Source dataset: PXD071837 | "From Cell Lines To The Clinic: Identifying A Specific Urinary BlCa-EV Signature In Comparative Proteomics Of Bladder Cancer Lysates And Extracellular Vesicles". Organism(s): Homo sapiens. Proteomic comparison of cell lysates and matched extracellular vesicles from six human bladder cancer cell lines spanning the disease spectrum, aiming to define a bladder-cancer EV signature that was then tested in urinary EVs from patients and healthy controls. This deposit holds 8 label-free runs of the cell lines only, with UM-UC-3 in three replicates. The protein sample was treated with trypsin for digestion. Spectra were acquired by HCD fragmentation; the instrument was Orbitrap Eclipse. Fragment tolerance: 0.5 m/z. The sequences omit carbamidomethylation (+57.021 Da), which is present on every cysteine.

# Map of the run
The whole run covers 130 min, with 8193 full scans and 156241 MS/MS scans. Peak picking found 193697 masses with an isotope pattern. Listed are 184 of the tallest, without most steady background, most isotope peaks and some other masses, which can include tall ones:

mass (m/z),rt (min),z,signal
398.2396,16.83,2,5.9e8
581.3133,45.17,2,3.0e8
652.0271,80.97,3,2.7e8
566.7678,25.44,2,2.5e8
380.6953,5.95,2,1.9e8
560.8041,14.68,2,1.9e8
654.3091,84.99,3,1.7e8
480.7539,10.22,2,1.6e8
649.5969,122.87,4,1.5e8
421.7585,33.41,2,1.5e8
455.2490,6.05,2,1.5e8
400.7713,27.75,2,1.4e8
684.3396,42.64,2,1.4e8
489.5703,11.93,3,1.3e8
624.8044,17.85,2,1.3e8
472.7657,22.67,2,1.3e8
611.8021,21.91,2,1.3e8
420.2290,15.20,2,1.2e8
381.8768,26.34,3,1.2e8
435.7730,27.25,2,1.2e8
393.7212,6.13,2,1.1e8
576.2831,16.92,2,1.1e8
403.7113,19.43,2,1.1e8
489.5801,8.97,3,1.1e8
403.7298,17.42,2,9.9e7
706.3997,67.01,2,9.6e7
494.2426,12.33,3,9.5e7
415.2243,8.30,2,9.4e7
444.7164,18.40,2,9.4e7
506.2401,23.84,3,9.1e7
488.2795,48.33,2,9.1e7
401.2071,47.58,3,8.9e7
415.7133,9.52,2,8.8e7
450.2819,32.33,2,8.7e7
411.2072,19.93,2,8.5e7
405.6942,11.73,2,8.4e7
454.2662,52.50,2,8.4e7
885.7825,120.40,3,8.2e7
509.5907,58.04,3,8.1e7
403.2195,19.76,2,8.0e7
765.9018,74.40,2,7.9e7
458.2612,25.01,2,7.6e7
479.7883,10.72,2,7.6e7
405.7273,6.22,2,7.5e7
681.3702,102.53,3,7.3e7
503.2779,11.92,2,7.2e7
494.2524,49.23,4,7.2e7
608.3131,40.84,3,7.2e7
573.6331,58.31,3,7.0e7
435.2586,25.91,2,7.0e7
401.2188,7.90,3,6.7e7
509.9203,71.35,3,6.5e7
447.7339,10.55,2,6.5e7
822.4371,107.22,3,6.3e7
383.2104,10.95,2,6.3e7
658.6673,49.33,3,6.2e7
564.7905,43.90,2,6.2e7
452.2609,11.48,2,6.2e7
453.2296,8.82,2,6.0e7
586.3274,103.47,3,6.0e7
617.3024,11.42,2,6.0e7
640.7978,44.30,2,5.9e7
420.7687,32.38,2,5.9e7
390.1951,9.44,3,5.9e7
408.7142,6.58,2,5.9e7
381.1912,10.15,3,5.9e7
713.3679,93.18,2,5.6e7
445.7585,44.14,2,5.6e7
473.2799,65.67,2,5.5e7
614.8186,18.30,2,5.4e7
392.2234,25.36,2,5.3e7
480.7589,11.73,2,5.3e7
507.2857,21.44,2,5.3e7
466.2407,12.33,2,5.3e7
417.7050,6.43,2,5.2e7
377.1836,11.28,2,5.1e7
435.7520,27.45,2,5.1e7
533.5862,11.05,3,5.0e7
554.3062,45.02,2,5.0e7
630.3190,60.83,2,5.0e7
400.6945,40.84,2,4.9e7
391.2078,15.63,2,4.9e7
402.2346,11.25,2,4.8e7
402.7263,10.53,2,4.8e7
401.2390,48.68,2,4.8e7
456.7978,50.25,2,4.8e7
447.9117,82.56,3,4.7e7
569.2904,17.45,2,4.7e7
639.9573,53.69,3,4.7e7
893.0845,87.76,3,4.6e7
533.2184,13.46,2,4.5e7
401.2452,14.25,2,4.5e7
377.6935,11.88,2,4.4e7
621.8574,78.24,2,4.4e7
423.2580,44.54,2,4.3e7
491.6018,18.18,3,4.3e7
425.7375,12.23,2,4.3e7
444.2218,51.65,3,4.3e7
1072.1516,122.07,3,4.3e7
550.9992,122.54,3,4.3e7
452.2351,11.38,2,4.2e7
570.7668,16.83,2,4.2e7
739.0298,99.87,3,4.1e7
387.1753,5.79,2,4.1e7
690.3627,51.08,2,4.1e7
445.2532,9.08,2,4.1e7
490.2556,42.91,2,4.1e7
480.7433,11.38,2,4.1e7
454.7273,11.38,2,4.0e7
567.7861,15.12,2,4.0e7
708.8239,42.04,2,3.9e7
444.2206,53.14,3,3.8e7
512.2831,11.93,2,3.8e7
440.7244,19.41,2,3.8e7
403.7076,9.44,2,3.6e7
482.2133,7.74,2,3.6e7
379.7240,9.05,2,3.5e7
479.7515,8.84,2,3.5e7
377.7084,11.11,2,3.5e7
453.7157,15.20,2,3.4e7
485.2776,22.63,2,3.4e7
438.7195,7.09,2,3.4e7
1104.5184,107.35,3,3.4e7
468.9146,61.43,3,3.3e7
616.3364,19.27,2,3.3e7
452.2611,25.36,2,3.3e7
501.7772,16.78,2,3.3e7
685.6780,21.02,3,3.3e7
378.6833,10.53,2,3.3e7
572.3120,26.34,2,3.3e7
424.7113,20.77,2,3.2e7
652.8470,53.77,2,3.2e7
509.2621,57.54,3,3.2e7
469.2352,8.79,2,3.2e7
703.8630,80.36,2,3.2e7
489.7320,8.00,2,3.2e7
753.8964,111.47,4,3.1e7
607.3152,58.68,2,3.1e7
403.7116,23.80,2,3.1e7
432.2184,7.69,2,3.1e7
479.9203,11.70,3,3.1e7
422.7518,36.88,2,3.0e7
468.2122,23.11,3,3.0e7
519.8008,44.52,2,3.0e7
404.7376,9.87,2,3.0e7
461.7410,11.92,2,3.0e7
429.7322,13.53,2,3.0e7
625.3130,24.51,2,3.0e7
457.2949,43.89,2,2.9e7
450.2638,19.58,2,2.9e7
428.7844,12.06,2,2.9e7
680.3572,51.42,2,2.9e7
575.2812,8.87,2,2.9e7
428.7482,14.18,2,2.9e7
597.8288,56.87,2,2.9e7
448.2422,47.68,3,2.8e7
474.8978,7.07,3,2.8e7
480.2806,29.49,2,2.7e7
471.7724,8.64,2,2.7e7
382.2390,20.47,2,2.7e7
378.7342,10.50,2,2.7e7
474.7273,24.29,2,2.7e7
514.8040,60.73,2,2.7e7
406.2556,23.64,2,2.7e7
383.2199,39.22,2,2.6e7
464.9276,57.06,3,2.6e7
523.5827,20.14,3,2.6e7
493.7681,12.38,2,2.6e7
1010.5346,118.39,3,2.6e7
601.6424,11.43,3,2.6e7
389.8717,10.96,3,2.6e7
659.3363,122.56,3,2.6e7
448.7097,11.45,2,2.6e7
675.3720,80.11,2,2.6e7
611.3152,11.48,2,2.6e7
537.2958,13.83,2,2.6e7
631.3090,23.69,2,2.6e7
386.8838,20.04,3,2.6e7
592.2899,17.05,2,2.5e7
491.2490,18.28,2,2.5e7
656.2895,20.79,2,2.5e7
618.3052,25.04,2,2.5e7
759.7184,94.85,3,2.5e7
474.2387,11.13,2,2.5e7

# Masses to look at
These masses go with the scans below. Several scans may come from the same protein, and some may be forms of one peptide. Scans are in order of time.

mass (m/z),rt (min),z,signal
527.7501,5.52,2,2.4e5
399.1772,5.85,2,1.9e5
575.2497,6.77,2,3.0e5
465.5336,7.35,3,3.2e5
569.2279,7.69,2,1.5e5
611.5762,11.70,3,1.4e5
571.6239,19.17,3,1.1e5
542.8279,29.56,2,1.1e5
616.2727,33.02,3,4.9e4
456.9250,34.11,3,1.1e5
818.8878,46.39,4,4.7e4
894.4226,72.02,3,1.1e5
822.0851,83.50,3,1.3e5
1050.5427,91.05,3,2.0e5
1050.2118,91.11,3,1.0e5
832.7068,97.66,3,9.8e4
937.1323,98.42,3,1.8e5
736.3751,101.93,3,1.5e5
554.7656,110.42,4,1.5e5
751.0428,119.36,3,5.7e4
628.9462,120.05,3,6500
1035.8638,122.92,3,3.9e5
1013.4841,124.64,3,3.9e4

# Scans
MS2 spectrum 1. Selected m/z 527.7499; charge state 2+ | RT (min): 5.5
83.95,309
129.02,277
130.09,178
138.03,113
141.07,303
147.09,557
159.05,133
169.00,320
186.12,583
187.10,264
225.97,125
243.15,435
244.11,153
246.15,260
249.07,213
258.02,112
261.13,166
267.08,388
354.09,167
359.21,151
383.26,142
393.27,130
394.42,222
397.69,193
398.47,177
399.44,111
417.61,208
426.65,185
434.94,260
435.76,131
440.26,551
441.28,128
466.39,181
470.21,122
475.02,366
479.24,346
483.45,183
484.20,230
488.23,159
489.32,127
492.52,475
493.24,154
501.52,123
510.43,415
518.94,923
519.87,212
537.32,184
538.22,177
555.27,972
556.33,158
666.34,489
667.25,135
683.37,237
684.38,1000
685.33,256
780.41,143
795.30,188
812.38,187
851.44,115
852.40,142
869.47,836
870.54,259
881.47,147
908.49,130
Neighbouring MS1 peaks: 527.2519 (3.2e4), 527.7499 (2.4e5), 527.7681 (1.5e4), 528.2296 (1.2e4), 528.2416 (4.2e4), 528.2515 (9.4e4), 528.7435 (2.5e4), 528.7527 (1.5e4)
Sequence: ANGQEN[Deamidated]GHVK
P(correct): 99%
From: Myristoylated alanine-rich C-kinase substrate (MARCKS, P29966) (or a close relative)
Peak identities: y1 +K = 147.09; y2 +V = 246.15; y3 +H = 383.26; y4 +G = 440.26; y5 +N[Deamidated] = 555.27; y6 +E = 684.38; y7 +Q = 812.38; y8 +G = 869.47; y9^2 +N = 492.52; b2 +AN = 186.12; b3 +G = 243.15; b9 = 908.49; y1-18 = 129.02; y8-18 = 851.44; y8-17 = 852.40; b2-17 = 169.00; b4-17 = 354.09; parent-18^2 = 518.94; y4+i = 441.28; y5+i = 556.33; y6+i = 685.33; y8+i = 870.54

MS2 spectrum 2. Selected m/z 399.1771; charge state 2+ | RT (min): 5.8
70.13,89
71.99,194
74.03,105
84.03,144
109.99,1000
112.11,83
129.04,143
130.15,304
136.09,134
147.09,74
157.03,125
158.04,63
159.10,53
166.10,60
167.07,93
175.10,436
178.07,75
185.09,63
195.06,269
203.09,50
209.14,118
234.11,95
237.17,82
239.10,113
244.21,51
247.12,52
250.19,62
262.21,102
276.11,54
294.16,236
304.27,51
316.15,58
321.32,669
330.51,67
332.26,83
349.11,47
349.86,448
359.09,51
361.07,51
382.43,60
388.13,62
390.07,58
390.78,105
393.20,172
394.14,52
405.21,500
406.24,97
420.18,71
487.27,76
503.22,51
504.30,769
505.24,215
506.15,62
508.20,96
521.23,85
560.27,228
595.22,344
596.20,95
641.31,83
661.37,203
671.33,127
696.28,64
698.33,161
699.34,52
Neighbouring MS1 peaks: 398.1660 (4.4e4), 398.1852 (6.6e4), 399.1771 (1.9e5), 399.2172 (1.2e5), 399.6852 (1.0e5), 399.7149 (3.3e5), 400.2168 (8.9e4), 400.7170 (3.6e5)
Sequence: TTSDMSR
P(correct): 99%
From: RNA-binding protein NOB1 (NOB1, Q9ULX3)
Peak identities: y3 +MSR = 393.20; y4 +D = 508.20; y5 +S = 595.22; y6 +T = 696.28; b2 +TT = 203.09; b4 +SD = 405.21; y1-18 = 157.03; y2-18 = 244.21; b2-18 = 185.09; a1 = 74.03; y1 or a2 = 175.10; y2 or a3 = 262.21; y3+i = 394.14; b4+i = 406.24; y5+i = 596.20

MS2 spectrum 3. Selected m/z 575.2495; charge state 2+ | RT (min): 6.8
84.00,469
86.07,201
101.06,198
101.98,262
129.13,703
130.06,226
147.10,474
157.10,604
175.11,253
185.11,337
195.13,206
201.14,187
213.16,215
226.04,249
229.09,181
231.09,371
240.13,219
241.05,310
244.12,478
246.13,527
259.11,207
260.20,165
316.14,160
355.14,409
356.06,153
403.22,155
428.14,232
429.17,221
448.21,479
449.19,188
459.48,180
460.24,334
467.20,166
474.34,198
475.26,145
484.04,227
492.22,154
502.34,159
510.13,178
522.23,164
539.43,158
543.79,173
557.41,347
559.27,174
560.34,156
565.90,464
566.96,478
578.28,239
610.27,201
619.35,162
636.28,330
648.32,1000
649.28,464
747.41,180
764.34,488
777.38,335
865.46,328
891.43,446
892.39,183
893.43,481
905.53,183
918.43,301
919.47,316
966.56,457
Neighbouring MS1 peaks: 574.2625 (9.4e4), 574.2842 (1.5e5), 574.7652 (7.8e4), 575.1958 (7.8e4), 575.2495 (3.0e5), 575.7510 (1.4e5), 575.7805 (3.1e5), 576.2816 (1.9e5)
Sequence: EENEAESDVK
P(correct): 99%
From: DNA primase small subunit (PRIM1, P49642)
Peak identities: y1 +K = 147.10; y2 +V = 246.13; y4 +SD = 448.21; y6 +AE = 648.32; y7 +E = 777.38; y8 +N = 891.43; b2 +EE = 259.11; y1-18 = 129.13; y5-18 = 559.27; b2-18 = 241.05; b3-18 = 355.14; a1 = 101.98; a2 = 231.09; parent-18^2 = 565.90; y4+i = 449.19; y6+i = 649.28; y8+i = 892.39

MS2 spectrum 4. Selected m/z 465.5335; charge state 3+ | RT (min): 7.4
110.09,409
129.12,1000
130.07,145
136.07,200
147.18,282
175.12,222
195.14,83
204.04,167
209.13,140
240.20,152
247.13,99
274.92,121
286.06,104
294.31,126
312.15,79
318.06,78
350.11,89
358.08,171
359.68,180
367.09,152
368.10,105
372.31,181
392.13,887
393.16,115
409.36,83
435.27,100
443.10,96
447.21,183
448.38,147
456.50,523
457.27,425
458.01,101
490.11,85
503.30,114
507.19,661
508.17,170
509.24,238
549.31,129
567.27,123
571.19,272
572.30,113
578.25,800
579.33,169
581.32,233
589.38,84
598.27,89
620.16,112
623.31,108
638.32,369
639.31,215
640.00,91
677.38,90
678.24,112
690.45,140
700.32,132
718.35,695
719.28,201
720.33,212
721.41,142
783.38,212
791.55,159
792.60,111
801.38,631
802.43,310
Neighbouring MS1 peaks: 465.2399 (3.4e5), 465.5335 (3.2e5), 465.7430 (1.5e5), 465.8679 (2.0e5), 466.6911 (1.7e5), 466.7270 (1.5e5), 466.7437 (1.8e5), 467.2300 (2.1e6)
Sequence: EKEDTDVADGCR
P(correct): 99%
From: Protein AHNAK2 (AHNAK2, Q8IVF2)
Peak identities: y1 +R = 175.12; y3 +GC = 392.13; y4 +D = 507.19; y5 +A = 578.25; y6 +V = 677.38; y8^2 +TD = 447.21; b6 = 718.35; b6^2 = 359.68; b7^2 +V = 409.36; y2-17 = 318.06; b6-18 = 700.32; y3+i = 393.16; y4+i = 508.17; y5+i = 579.33; b6+i = 719.28

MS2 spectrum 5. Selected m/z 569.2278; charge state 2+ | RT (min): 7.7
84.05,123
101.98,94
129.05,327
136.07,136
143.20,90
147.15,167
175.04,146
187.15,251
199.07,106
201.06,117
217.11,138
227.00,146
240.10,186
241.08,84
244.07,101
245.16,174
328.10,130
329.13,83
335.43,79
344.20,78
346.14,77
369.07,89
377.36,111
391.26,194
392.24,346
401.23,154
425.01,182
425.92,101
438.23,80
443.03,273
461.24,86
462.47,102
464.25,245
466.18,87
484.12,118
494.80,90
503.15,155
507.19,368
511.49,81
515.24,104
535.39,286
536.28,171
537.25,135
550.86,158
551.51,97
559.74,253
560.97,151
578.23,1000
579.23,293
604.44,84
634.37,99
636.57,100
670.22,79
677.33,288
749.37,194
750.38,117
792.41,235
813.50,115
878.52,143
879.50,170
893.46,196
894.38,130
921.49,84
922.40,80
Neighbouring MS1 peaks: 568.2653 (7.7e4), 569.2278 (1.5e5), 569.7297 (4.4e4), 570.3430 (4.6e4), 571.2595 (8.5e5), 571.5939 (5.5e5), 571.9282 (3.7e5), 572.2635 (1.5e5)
Against scan 4, this peptide measures about 257.14 Da lighter. The peaks in common include that scan's y1, y3, y4, y5 and y6. Shifted by that mass: scan 4's b6 to 461.24 (b4 here).
Sequence: EDTDVADGCR
P(correct): 99%
From: Protein AHNAK2 (AHNAK2, Q8IVF2)
Peak identities: y1 +R = 175.04; y3 +GC = 392.24; y4 +D = 507.19; y5 +A = 578.23; y6 +V = 677.33; y7 +D = 792.41; y8 +T = 893.46; b2 +ED = 245.16; b3 +T = 346.14; b4 +D = 461.24; y8-18^2 = 438.23; b3-18 = 328.10; a2 = 217.11; y5+i = 579.23; y8+i = 894.38

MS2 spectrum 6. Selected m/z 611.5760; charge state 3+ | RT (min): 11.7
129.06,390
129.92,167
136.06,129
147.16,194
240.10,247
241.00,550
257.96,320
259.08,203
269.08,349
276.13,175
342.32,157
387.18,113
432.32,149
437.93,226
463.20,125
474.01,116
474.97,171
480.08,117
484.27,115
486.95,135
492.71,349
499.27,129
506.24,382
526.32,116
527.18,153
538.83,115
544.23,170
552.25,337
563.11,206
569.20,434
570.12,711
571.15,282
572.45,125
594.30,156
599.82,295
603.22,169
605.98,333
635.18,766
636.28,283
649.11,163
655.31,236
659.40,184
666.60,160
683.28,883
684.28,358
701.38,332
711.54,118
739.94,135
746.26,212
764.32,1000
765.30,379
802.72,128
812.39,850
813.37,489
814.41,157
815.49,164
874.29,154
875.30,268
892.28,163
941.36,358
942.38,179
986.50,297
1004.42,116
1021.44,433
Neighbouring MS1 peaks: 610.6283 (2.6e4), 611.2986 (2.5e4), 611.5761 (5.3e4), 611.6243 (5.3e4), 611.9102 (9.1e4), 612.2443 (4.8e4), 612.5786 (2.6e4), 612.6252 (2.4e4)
Sequence: MHDGELEEQEEDDEK
P(correct): 99%
From: Midasin (MDN1, Q9NU22)
Peak identities: y1 +K = 147.16; y2 +E = 276.13; y4 +DD = 506.24; y5 +E = 635.18; y6 +E = 764.32; y7 +Q = 892.28; y8 +E = 1021.44; b2 +MH = 269.08; b5 +DGE = 570.12; b6 +L = 683.28; b6^2 = 342.32; b7 +E = 812.39; b8 +E = 941.36; b10^2 +QE = 599.82; y1-18 = 129.06; y6-18 = 746.26; y7-17 = 875.30; y8-17 = 1004.42; b9-18^2 = 526.32; a2 = 241.00; a6 or b11-18^2 = 655.31; b5+i = 571.15; y5+i = 636.28; b6+i = 684.28; y6+i = 765.30; b7+i = 813.37; b8+i = 942.38

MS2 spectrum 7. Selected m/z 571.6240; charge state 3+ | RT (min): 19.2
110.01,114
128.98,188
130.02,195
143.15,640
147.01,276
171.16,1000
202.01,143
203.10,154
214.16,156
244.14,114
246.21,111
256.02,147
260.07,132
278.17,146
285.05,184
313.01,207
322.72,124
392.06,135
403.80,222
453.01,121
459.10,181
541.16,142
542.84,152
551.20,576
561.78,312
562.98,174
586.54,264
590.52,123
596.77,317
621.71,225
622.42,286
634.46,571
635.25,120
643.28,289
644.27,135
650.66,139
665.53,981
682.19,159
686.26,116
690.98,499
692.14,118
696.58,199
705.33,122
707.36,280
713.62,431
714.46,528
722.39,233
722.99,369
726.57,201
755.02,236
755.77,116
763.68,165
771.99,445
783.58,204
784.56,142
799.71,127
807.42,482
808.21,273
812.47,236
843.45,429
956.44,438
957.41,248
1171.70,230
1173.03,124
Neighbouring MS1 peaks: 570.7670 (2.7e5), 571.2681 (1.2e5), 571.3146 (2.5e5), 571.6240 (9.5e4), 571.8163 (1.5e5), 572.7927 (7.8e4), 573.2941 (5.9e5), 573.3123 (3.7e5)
Sequence: VAVNSASQLEAHNSGTK
P(correct): 99%
From: Zinc finger protein 385D (ZNF385D, Q9H6B1)
Peak identities: y1 +K = 147.01; y6 = 643.28; y7 +A = 714.46; y8 +E = 843.45; y9 +L = 956.44; y10^2 +Q = 542.84; y11 +S = 1171.70; y11^2 = 586.54; y12^2 +A = 621.71; y13^2 +S = 665.53; y14^2 +N = 722.39; y15^2 +V = 771.99; y16^2 +A = 807.42; b2 +VA = 171.16; b14^2 = 705.33; a2 = 143.15; Imm-H = 110.01; y6+i = 644.27; y9+i = 957.41

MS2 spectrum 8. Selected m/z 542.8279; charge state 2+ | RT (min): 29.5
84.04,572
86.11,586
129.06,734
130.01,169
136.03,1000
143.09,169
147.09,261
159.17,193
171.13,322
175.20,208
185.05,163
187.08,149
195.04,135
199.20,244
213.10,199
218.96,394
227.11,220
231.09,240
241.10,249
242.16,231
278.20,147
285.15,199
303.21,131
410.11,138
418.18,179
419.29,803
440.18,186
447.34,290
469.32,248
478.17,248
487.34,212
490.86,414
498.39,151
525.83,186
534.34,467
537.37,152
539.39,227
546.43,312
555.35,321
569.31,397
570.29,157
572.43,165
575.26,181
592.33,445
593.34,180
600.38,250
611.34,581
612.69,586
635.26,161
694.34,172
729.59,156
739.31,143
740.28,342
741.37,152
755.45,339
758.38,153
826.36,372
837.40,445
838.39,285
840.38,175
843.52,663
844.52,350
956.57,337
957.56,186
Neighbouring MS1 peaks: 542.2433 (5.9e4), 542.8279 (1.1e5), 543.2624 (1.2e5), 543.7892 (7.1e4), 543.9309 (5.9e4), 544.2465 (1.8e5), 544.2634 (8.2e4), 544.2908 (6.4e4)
Sequence: KLNEILQAR
P(correct): 95%
From: Eukaryotic translation initiation factor 3 subunit C (EIF3C, Q99613) (or a close relative)
Peak identities: y1 +R = 175.20; y4 +LQA = 487.34; y5 +I = 600.38; y6 +E = 729.59; y7 +N = 843.52; y8 +L = 956.57; b6-17 = 694.34; Imm-L/I = 86.11; y7+i = 844.52; y8+i = 957.56

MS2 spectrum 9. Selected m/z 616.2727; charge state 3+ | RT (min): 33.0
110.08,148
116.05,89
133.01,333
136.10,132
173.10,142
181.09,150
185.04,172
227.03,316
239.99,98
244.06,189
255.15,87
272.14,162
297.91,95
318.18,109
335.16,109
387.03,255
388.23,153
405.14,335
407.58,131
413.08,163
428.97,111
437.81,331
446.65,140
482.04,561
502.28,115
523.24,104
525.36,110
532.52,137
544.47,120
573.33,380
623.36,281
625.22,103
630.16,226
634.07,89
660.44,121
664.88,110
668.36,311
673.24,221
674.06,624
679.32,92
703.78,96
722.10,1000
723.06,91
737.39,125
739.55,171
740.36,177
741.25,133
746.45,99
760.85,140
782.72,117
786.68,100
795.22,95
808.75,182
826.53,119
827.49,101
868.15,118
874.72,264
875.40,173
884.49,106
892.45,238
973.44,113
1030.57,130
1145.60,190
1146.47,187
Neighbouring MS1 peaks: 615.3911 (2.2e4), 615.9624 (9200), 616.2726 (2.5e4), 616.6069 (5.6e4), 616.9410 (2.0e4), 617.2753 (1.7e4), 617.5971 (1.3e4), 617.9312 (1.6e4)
Sequence: EDCPSLN[Deamidated]GVHNTSYPR
P(correct): 98%
From: NAD-capped RNA hydrolase NUDT12 (NUDT12, Q9BQG2)
Peak identities: y2 +PR = 272.14; y5 +TSY = 623.36; y6 +N = 737.39; y9 +GVH = 1030.57; y10 +N[Deamidated] = 1145.60; y10^2 = 573.33; y11^2 +L = 630.16; y12^2 +S = 673.24; y13^2 +P = 722.10; y13^3 = 482.04; b3 +EDC = 405.14; b4 +P = 502.28; b8^2 = 437.81; y2-17 = 255.15; b2-18 = 227.03; b9 or y8 = 973.44; Imm-H = 110.08; Imm-Y = 136.10

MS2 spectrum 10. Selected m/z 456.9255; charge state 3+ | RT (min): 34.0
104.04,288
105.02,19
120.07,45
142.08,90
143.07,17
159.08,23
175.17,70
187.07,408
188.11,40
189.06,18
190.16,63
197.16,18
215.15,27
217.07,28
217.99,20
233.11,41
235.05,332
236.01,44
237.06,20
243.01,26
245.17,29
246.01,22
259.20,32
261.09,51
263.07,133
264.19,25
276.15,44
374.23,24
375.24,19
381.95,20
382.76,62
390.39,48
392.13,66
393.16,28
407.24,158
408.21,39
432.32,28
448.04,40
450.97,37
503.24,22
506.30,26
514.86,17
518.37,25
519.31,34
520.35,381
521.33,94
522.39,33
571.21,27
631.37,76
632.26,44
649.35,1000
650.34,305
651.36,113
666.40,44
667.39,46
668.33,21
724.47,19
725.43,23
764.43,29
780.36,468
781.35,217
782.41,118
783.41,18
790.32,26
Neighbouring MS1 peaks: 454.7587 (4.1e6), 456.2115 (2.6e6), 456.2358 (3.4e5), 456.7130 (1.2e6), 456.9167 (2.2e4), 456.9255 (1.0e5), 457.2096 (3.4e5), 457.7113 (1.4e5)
Sequence: no peptide assigned

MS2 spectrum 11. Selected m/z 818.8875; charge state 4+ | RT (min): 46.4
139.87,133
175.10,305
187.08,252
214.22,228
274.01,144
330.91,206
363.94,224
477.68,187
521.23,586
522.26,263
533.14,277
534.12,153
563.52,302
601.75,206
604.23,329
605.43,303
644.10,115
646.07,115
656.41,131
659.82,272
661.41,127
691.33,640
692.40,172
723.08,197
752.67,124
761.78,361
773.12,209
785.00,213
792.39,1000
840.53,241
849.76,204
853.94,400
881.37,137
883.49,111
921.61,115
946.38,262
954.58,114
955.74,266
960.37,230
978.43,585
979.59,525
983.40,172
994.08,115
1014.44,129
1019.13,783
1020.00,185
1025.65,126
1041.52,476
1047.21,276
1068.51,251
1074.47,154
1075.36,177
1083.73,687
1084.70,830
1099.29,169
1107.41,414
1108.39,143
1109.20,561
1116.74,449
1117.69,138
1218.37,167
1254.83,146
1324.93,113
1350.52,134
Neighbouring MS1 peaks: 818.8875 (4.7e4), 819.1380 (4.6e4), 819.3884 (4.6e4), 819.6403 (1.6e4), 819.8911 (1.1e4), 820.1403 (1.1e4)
Sequence: SDSIRPALNSPVERPSSDQEEGETSAQTER
P(correct): 99%
From: E3 ubiquitin-protein ligase AMFR (AMFR, Q9UKV5)
Peak identities: y1 +R = 175.10; y4 +QTE = 533.14; y5 +A = 604.23; y6 +S = 691.33; y7 +T = 792.39; y9 +GE = 978.43; y10 +E = 1107.41; y20^2 = 1116.74; b6 = 656.41; b8 +AL = 840.53; b9 +N = 954.58; b9^2 = 477.68; b10 +S = 1041.52; b10^2 = 521.23; b14^2 = 761.78; b16^2 +PS = 853.94; b19^2 +SDQ = 1019.13; b20^2 +E = 1083.73; b22^3 +EG = 785.00; y9-18 = 960.37; b20-18^2 = 1074.47; y6+i = 692.40; y10+i = 1108.39

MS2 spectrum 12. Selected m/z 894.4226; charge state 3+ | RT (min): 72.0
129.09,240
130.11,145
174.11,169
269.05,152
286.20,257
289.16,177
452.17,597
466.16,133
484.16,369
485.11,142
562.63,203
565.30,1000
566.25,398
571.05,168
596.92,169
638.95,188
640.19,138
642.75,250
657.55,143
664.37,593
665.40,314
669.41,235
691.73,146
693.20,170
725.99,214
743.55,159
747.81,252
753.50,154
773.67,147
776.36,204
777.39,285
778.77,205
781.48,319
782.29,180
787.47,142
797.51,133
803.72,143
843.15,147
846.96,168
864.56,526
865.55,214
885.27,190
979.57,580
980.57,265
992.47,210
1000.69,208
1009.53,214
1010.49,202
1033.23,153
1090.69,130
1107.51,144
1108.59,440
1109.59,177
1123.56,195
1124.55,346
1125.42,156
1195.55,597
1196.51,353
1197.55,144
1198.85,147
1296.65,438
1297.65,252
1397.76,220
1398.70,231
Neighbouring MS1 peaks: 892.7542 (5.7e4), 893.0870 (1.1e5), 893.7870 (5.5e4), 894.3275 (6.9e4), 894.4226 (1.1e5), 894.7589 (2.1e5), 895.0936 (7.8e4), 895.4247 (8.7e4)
Sequence: ERPTPSLNN[Deamidated]NCTTSEDSLVLYNR
P(correct): 45%
Close rivals: ERPTPSLN[Deamidated]NNCTTSEDSLVLYNR - 30%; ERPTPSLNNN[Deamidated]CTTSEDSLVLYNR - 10%
From: Bifunctional glutamate/proline--tRNA ligase (EPRS1, P07814)
Peak identities (best match): y2 +NR = 289.16; y3 +Y = 452.17; y4 +L = 565.30; y5 +V = 664.37; y6 +L = 777.39; y7 +S = 864.56; y8 +D = 979.57; y9 +E = 1108.59; y10 +S = 1195.55; y11 +T = 1296.65; y12 +T = 1397.76; y21^2 = 1198.85; b2 +ER = 286.20; b4 +PT = 484.16; b7 +PSL = 781.48; b10 +NN[Deamidated]N = 1124.55; b11^2 +C = 642.75; b12^2 +T = 693.20; b14^2 +TS = 787.47; b18^2 = 1009.53; b2-17 = 269.05; b4-18 = 466.16; b9-18 = 992.47; b10-17 = 1107.51; b18-18^2 = 1000.69; y19-18^2 or y9-18 = 1090.69; b4+i = 485.11; y4+i = 566.25; y5+i = 665.40; b7+i = 782.29; y7+i = 865.55; y8+i = 980.57; y9+i = 1109.59; b10+i = 1125.42; y10+i = 1196.51; y11+i = 1297.65; y12+i = 1398.70

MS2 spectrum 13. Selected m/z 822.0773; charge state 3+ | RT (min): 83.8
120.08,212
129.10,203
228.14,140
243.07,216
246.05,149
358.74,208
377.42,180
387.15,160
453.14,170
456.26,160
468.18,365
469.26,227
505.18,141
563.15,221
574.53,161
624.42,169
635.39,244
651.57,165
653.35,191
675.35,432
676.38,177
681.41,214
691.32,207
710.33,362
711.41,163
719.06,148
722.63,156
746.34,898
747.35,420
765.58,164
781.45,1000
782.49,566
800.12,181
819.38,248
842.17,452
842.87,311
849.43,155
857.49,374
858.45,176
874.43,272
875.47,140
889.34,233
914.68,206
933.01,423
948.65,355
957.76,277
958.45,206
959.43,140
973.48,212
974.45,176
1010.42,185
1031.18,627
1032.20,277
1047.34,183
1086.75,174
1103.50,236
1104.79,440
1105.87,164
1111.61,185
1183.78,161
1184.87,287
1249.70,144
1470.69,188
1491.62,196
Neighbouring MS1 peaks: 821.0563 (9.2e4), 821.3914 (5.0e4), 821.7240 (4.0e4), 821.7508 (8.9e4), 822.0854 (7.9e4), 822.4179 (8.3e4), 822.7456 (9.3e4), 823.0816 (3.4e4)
Sequence: TTHLSIQPPSADLEVQAGQ[Deamidated]EDVK
P(correct): 40%
Close rivals: TTHLSIQPPSADLEVQ[Deamidated]AGQEDVK - 25%; TTHLSIQ[Deamidated]PPSADLEVQAGQEDVK - 15%
From: Protein AHNAK2 (AHNAK2, Q8IVF2), if the peptide is right
Peak identities (best match): y2 +VK = 246.05; y10 = 1103.50; y16^2 = 842.17; b4 = 453.14; b6 +SI = 653.35; b7 +Q = 781.45; b13^2 = 681.41; b14^2 +E = 746.34; y1-18 = 129.10; y2-18 = 228.14; b6-18 = 635.39; b9-17 = 958.45; b18-18^2 = 914.68; b7+i = 782.49; b9-17+i = 959.43

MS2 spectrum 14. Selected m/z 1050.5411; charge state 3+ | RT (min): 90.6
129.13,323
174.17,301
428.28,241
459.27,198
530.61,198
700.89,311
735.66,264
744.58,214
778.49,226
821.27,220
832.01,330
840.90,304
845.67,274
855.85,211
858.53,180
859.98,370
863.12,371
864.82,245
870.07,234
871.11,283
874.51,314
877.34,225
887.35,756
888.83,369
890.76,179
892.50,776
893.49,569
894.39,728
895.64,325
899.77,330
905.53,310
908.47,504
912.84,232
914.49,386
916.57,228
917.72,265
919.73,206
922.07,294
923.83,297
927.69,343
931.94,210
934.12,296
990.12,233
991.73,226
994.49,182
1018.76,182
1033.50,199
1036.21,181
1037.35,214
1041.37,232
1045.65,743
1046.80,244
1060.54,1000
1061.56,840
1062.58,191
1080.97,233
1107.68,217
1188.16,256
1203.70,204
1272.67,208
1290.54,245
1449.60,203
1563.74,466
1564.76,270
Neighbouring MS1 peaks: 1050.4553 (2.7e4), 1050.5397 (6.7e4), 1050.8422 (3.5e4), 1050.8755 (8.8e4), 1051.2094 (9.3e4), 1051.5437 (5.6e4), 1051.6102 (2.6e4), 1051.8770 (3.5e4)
Sequence: KPTPIQLNPAPDGSAVN[Deamidated]GTSSAETNLEALQK
P(correct): 85%
From: Dual specificity mitogen-activated protein kinase kinase 1 (MAP2K1, Q02750)
Peak identities: y4 = 459.27; y8 = 916.57; y11 +SAE = 1203.70; y12 +S = 1290.54; y15 +N[Deamidated]GT = 1563.74; y16^2 +V = 832.01; y22^2 = 1080.97; b7 = 778.49; b8 +N = 892.50; b10 +PA = 1060.54; b15^2 = 744.58; y1-18 = 129.13; y17-18^2 = 858.53; b8-18 = 874.51; b15-18^2 = 735.66; b18-18^2 = 871.11; y9 or y21^2 = 1045.65; b12 or y12-18 = 1272.67; b8+i = 893.49; b10+i = 1061.56; y15+i = 1564.76

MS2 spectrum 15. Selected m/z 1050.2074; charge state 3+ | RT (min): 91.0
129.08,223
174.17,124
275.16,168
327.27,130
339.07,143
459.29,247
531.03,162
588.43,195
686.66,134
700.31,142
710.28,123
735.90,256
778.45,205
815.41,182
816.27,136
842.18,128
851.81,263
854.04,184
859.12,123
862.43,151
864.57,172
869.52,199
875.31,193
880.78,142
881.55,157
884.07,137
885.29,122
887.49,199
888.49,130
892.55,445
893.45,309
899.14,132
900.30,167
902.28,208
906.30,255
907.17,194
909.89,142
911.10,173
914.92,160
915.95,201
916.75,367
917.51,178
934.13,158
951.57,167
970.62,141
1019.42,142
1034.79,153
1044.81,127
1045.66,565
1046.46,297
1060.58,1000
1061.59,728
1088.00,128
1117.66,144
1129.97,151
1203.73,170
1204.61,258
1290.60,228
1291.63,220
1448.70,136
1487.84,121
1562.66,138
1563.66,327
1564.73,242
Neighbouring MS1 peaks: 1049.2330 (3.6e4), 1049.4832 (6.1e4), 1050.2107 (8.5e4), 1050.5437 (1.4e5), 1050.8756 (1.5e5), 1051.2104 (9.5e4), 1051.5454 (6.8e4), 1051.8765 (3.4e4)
Relative to scan 14, this peptide measures about 1.00 Da lighter. Shared peaks include scan 14's b7, b8, b10, y4, y8, y11 and y12.
Sequence: KPTPIQLNPAPDGSAVNGTSSAETNLEALQK
P(correct): 99%
From: Dual specificity mitogen-activated protein kinase kinase 1 (MAP2K1, Q02750)
Peak identities: y2 +QK = 275.16; y4 +AL = 459.29; y5 +E = 588.43; y7 +NL = 815.41; y8 +T = 916.75; y9 +E = 1045.66; y11 +SA = 1203.73; y12 +S = 1290.60; y14 +GT = 1448.70; y15 +N = 1562.66; b3 +KPT = 327.27; b7 = 778.45; b8 +N = 892.55; b10 +PA = 1060.58; b10^2 = 531.03; b15 = 1487.84; y1-18 = 129.08; b17-18^2 = 842.18; a8 = 864.57; b8+i = 893.45; b10+i = 1061.59; y12+i = 1291.63

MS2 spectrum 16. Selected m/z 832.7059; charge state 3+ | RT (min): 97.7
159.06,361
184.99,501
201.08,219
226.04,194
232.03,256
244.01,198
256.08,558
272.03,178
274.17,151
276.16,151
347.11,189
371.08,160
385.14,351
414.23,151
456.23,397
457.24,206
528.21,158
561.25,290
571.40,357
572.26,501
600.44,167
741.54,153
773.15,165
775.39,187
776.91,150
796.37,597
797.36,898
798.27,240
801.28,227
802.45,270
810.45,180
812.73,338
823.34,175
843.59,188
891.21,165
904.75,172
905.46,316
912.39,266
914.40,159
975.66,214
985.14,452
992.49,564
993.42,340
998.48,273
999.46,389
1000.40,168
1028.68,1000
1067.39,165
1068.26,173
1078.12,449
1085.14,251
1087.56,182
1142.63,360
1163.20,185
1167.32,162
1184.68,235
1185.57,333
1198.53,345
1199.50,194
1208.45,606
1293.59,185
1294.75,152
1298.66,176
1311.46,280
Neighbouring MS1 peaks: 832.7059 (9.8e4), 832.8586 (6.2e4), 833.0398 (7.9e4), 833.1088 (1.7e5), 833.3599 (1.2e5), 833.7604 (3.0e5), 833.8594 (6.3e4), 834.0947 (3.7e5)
Sequence: QPPDSGPMCDLLWSDPQPQN[Deamidated]GR
P(correct): 98%
From: Serine/threonine-protein phosphatase 5 (PPP5C, P53041)
Peak identities: y2 +GR = 232.03; y3 +N[Deamidated] = 347.11; y5 +PQ = 572.26; y7 +PQ = 797.36; y8 +D = 912.39; y9 +S = 999.46; y10 +W = 1185.57; y11 +L = 1298.66; y19^2 = 1087.56; y21^2 +PP = 1184.68; b2 +QP = 226.04; b8 = 810.45; b11 +CDL = 1198.53; b12 +L = 1311.46; b10-18 = 1067.39; b12-18 = 1293.59; Imm-W = 159.06; y7+i = 798.27; y9+i = 1000.40; b11+i = 1199.50; b12-18+i = 1294.75

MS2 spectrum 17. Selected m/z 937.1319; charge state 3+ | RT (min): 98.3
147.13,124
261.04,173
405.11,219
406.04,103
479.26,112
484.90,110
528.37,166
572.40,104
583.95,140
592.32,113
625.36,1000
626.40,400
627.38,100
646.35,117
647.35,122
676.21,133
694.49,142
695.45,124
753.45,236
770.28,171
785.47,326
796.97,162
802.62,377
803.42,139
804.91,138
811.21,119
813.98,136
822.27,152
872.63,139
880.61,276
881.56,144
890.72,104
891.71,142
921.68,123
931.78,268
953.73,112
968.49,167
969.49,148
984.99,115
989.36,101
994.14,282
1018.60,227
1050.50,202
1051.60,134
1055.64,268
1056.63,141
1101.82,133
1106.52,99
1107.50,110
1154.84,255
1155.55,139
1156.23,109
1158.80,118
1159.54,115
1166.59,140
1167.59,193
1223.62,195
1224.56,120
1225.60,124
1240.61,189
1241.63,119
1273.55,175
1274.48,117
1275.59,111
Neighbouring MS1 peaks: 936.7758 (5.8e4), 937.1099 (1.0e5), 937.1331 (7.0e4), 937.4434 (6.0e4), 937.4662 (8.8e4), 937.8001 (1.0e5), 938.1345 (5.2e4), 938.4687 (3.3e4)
Sequence: CFN[Ammonia-loss]PPPKPEPFQFGQSSQKPPVAGGK
P(correct): 70%
From: Phosphorylated adapter RNA export protein (PHAX, Q9H814), if the peptide is right
Peak identities: y1 +K = 147.13; y3 +GG = 261.04; y6 +PVA = 528.37; y7 +P = 625.36; y8 +K = 753.45; y9 +Q = 881.56; y10 +S = 968.49; y10^2 = 484.90; y11 +S = 1055.64; y12^2 +Q = 592.32; y13 +G = 1240.61; y14^2 +F = 694.49; y17^2 +PFQ = 880.61; y22^2 = 1154.84; y23^3 +P = 802.62; b3 +CFN[Ammonia-loss] = 405.11; b9 = 1050.50; b13^2 = 785.47; b14^2 +G = 813.98; b16^2 +QS = 921.68; y12-17 = 1166.59; y13-17 = 1223.62; b14-18^2 = 804.91; y7+i = 626.40; b9+i = 1051.60; y11+i = 1056.63; y13-17+i = 1224.56; y13+i = 1241.63

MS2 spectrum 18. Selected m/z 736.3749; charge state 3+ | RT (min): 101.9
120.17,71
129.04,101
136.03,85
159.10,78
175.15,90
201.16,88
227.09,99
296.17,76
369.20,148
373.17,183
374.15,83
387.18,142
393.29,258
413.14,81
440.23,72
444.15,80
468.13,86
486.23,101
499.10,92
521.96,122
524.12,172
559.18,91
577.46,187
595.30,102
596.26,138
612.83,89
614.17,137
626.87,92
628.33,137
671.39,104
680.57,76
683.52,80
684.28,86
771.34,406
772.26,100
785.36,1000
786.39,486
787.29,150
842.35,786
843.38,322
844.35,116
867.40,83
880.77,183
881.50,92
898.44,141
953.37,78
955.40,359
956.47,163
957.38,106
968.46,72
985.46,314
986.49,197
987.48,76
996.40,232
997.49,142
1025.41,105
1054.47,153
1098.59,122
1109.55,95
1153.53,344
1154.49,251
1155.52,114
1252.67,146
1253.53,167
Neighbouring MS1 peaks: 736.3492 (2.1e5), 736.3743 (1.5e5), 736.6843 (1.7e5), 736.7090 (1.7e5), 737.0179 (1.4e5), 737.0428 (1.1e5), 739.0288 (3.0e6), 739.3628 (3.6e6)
Sequence: EEQVQGPVELLSIPEDAPEK
P(correct): 99%
From: ESF1 homolog (ESF1, Q9H501)
Peak identities: y3 +PEK = 373.17; y4 +A = 444.15; y5 +D = 559.18; y7 +PE = 785.36; y7^2 = 393.29; y8 +I = 898.44; y9 +S = 985.46; y10 +L = 1098.59; b3 +EEQ = 387.18; b4 +V = 486.23; b5 +Q = 614.17; b8 +GPV = 867.40; b9 +E = 996.40; b10 +L = 1109.55; b3-18 = 369.20; b4-18 = 468.13; b5-18 = 596.26; y7+i = 786.39; y9+i = 986.49; b9+i = 997.49

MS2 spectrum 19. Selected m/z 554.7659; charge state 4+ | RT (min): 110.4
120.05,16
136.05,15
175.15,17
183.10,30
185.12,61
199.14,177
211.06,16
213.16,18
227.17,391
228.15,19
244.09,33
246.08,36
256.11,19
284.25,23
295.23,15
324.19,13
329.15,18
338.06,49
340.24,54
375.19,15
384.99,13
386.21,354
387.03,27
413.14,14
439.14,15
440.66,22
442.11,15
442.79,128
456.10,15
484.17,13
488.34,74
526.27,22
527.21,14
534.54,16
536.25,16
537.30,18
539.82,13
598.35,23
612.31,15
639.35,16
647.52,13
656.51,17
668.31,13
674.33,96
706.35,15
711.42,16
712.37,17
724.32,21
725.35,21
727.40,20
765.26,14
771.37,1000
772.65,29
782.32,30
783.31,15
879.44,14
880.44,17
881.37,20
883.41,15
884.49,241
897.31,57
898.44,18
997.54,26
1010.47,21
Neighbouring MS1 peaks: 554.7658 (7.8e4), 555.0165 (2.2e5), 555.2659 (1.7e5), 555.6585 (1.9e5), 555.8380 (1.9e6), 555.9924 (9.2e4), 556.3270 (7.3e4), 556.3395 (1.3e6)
Sequence: DRFEYLSFSPTTPMSSHGR picked at isotope +1
P(correct): 85%
Close rivals: SPRDYSNFDQEFLNEKAR - 5%
From: E3 ubiquitin-protein ligase AMFR (AMFR, Q9UKV5)
Peak identities (best match): y3^2 +HGR = 185.12; y6 +MSS = 674.33; y7 +P = 771.37; y7^2 = 386.21; y5-17 = 526.27; a2 = 244.09

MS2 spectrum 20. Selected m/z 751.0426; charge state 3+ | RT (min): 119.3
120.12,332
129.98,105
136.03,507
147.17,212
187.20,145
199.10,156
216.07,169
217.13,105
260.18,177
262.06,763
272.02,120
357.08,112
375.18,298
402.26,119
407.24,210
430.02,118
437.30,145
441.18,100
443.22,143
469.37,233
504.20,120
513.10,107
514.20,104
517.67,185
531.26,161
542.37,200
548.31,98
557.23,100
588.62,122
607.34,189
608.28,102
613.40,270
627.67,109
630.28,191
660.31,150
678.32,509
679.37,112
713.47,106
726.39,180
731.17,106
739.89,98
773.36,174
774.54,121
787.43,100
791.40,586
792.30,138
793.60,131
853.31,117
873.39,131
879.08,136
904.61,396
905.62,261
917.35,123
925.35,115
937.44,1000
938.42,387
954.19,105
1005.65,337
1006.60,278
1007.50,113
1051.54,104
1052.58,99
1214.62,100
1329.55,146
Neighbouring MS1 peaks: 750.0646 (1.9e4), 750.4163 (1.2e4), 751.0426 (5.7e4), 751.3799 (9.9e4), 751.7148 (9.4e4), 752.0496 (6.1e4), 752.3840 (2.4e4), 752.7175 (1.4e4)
Sequence: FNIIASLYDYNPNLATYMK
P(correct): 99%
From: Eukaryotic translation initiation factor 3 subunit C (EIF3C, Q99613) (or a close relative)
Peak identities: y1 +K = 147.17; y3 +YM = 441.18; y4 +T = 542.37; y5 +A = 613.40; y6 +L = 726.39; y8 +PN = 937.44; y8^2 = 469.37; y9 +N = 1051.54; y10 +Y = 1214.62; y11 +D = 1329.55; b2 +FN = 262.06; b3 +I = 375.18; y2-18 = 260.18; Imm-F = 120.12; Imm-Y = 136.03; y8+i = 938.42

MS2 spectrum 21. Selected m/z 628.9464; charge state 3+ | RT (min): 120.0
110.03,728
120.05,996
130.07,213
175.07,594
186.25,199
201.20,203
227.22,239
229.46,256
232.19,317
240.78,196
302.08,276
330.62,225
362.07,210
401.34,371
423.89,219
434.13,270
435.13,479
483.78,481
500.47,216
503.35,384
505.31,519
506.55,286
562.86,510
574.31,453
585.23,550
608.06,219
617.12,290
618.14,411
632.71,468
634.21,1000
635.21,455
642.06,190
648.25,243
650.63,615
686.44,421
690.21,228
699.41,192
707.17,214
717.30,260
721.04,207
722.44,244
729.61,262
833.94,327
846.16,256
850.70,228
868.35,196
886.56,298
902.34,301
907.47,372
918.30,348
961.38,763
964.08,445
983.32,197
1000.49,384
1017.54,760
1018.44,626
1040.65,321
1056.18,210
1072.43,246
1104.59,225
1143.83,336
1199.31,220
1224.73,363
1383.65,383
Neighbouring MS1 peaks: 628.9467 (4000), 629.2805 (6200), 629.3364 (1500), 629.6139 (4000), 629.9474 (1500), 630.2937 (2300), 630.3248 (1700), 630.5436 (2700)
Sequence: MPWAMVWDFSEAVCR
P(correct): 99%
From: Interferon regulatory factor 2-binding protein 1 (IRF2BP1, Q8IU81)
Peak identities: y1 +R = 175.07; y3 +VC = 434.13; y4 +A = 505.31; y5 +E = 634.21; y7 +FS = 868.35; y7^2 = 435.13; y8 +D = 983.32; y9^2 +W = 585.23; b7 = 902.34; b8 +D = 1017.54; b8-18^2 = 500.47; b12-18^2 = 717.30; a2 = 201.20; Imm-F = 120.05; y5+i = 635.21; b8+i = 1018.44

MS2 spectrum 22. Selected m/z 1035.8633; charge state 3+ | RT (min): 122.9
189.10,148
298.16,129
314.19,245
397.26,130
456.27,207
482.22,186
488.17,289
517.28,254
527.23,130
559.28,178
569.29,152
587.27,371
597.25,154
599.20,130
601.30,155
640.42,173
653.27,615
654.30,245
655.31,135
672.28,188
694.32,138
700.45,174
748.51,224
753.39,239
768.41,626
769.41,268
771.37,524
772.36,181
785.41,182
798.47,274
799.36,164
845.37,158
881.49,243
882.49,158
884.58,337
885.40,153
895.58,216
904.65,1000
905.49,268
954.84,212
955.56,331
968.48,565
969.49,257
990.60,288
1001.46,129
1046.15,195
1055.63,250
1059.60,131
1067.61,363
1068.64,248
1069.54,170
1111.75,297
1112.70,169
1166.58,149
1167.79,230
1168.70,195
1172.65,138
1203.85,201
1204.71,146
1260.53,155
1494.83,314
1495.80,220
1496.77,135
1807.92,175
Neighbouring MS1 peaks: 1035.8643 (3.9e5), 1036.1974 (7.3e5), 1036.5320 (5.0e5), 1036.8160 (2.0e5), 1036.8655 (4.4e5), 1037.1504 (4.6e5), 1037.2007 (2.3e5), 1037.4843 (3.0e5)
Sequence: MGVEAVIALLEATPDTPACVVSLN[Deamidated]GNHAVR
P(correct): 65%
Close rivals: MGVEAVIALLEATPDTPACVVSLNGN[Deamidated]HAVR - 35%
From: ATP-dependent 6-phosphofructokinase, platelet type (PFKP, Q01813)
Peak identities (best match): y4 = 482.22; y6 +GN = 653.27; y7 +N[Deamidated] = 768.41; y8 +L = 881.49; y9 +S = 968.48; y10 +V = 1067.61; y11 +V = 1166.58; y14 +PAC = 1494.83; y15^2 +T = 798.47; y17 +PD = 1807.92; y17^2 = 904.65; y18^2 +T = 954.84; y19^2 +A = 990.60; y21^2 +LE = 1111.75; y23^2 +AL = 1203.85; y24^2 +I = 1260.53; b2 +MG = 189.10; b5 +VEA = 488.17; b6 +V = 587.27; b7 +I = 700.45; b8 +A = 771.37; b9 +L = 884.58; y17-18^2 = 895.58; y20-18^2 = 1046.15; b6-18 = 569.29; b8-18 = 753.39; a6 = 559.28; y6+i = 654.30; y7+i = 769.41; b8+i = 772.36; y8+i = 882.49; b9+i = 885.40; y9+i = 969.49; y10+i = 1068.64; y14+i = 1495.80

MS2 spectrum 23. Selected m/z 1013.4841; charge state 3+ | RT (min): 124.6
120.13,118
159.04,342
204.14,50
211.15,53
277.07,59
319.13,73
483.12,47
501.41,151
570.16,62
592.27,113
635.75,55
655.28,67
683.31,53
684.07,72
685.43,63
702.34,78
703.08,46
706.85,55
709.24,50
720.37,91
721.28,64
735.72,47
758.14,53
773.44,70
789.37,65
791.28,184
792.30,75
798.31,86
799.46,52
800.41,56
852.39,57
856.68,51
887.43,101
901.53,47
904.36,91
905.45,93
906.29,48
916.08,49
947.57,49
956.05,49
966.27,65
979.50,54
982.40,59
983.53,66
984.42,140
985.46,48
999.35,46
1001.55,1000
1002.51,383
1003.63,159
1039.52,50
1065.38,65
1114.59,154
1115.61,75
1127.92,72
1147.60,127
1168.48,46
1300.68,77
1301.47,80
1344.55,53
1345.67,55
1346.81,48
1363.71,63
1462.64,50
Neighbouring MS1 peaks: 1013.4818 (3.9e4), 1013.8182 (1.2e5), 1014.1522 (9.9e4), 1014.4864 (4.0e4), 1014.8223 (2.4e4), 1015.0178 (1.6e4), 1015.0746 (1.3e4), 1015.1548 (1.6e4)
Sequence: YTAQMYELFSEVFEWLPLAQCIN[Deamidated]GK
P(correct): 98%
From: Serine/threonine-protein phosphatase 5 (PPP5C, P53041)
Peak identities: y2 +GK = 204.14; y3 +N[Deamidated] = 319.13; y5 +CI = 592.27; y6 +Q = 720.37; y7 +A = 791.28; y8 +L = 904.36; y9 +P = 1001.55; y9^2 = 501.41; y10 +L = 1114.59; y11 +W = 1300.68; b9 = 1147.60; b11 +SE = 1363.71; b12 +V = 1462.64; y6-18 = 702.34; y7-18 = 773.44; y9-17 = 984.42; b8-18 = 982.40; b11-18 = 1345.67; b7 or y8-17 = 887.43; Imm-F = 120.13; Imm-W = 159.04; y7+i = 792.30; y9-17+i = 985.46; y9+i = 1002.51; b11-18+i = 1346.81

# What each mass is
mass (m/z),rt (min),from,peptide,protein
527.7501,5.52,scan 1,ANGQEN[Deamidated]GHVK,MARCKS (or a close relative)
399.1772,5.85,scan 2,TTSDMSR,NOB1
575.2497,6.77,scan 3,EENEAESDVK,PRIM1
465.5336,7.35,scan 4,EKEDTDVADGCR,AHNAK2
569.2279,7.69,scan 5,EDTDVADGCR,AHNAK2
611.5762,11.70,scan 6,MHDGELEEQEEDDEK,MDN1
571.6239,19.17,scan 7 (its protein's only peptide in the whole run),VAVNSASQLEAHNSGTK,ZNF385D (rests on one peptide)
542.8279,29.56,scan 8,KLNEILQAR,EIF3C (or a close relative)
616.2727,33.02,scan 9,EDCPSLN[Deamidated]GVHNTSYPR,NUDT12
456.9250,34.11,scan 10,unknown,-
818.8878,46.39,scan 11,SDSIRPALNSPVERPSSDQEEGETSAQTER,AMFR
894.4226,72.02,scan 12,ERPTPSLNN[Deamidated]NCTTSEDSLVLYNR (site uncertain),EPRS1
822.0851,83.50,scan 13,TTHLSIQPPSADLEVQAGQ[Deamidated]EDVK (only a guess),"AHNAK2, if the peptide is right"
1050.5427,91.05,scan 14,KPTPIQLNPAPDGSAVN[Deamidated]GTSSAETNLEALQK,MAP2K1
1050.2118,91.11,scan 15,KPTPIQLNPAPDGSAVNGTSSAETNLEALQK,MAP2K1
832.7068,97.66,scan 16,QPPDSGPMCDLLWSDPQPQN[Deamidated]GR,PPP5C
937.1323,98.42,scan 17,CFN[Ammonia-loss]PPPKPEPFQFGQSSQKPPVAGGK (uncertain),"PHAX, if the peptide is right"
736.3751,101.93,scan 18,EEQVQGPVELLSIPEDAPEK,ESF1
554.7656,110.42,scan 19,DRFEYLSFSPTTPMSSHGR picked at isotope +1,AMFR
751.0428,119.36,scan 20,FNIIASLYDYNPNLATYMK,EIF3C (or a close relative)
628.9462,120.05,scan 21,MPWAMVWDFSEAVCR,IRF2BP1
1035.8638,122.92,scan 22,MGVEAVIALLEATPDTPACVVSLN[Deamidated]GNHAVR (site uncertain),PFKP
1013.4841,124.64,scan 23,YTAQMYELFSEVFEWLPLAQCIN[Deamidated]GK,PPP5C

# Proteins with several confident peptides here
- Scans 4 and 5: 2 peptides of Protein AHNAK2 (AHNAK2, Q8IVF2). These scans cover residues 215-226 of its 5795 residues. Scan 13 may belong here too.
- Scans 8 and 20: 2 peptides of Eukaryotic translation initiation factor 3 subunit C (EIF3C, Q99613). These scans cover residues 332-340 and 376-394 of its 913 residues. Each could also come from a close relative.
- Scans 11 and 19: 2 peptides of E3 ubiquitin-protein ligase AMFR (AMFR, Q9UKV5). These scans cover residues 167-185 and 507-536 of its 643 residues.
- Scans 16 and 23: 2 peptides of Serine/threonine-protein phosphatase 5 (PPP5C, P53041). These scans cover residues 323-347 and 374-395 of its 499 residues.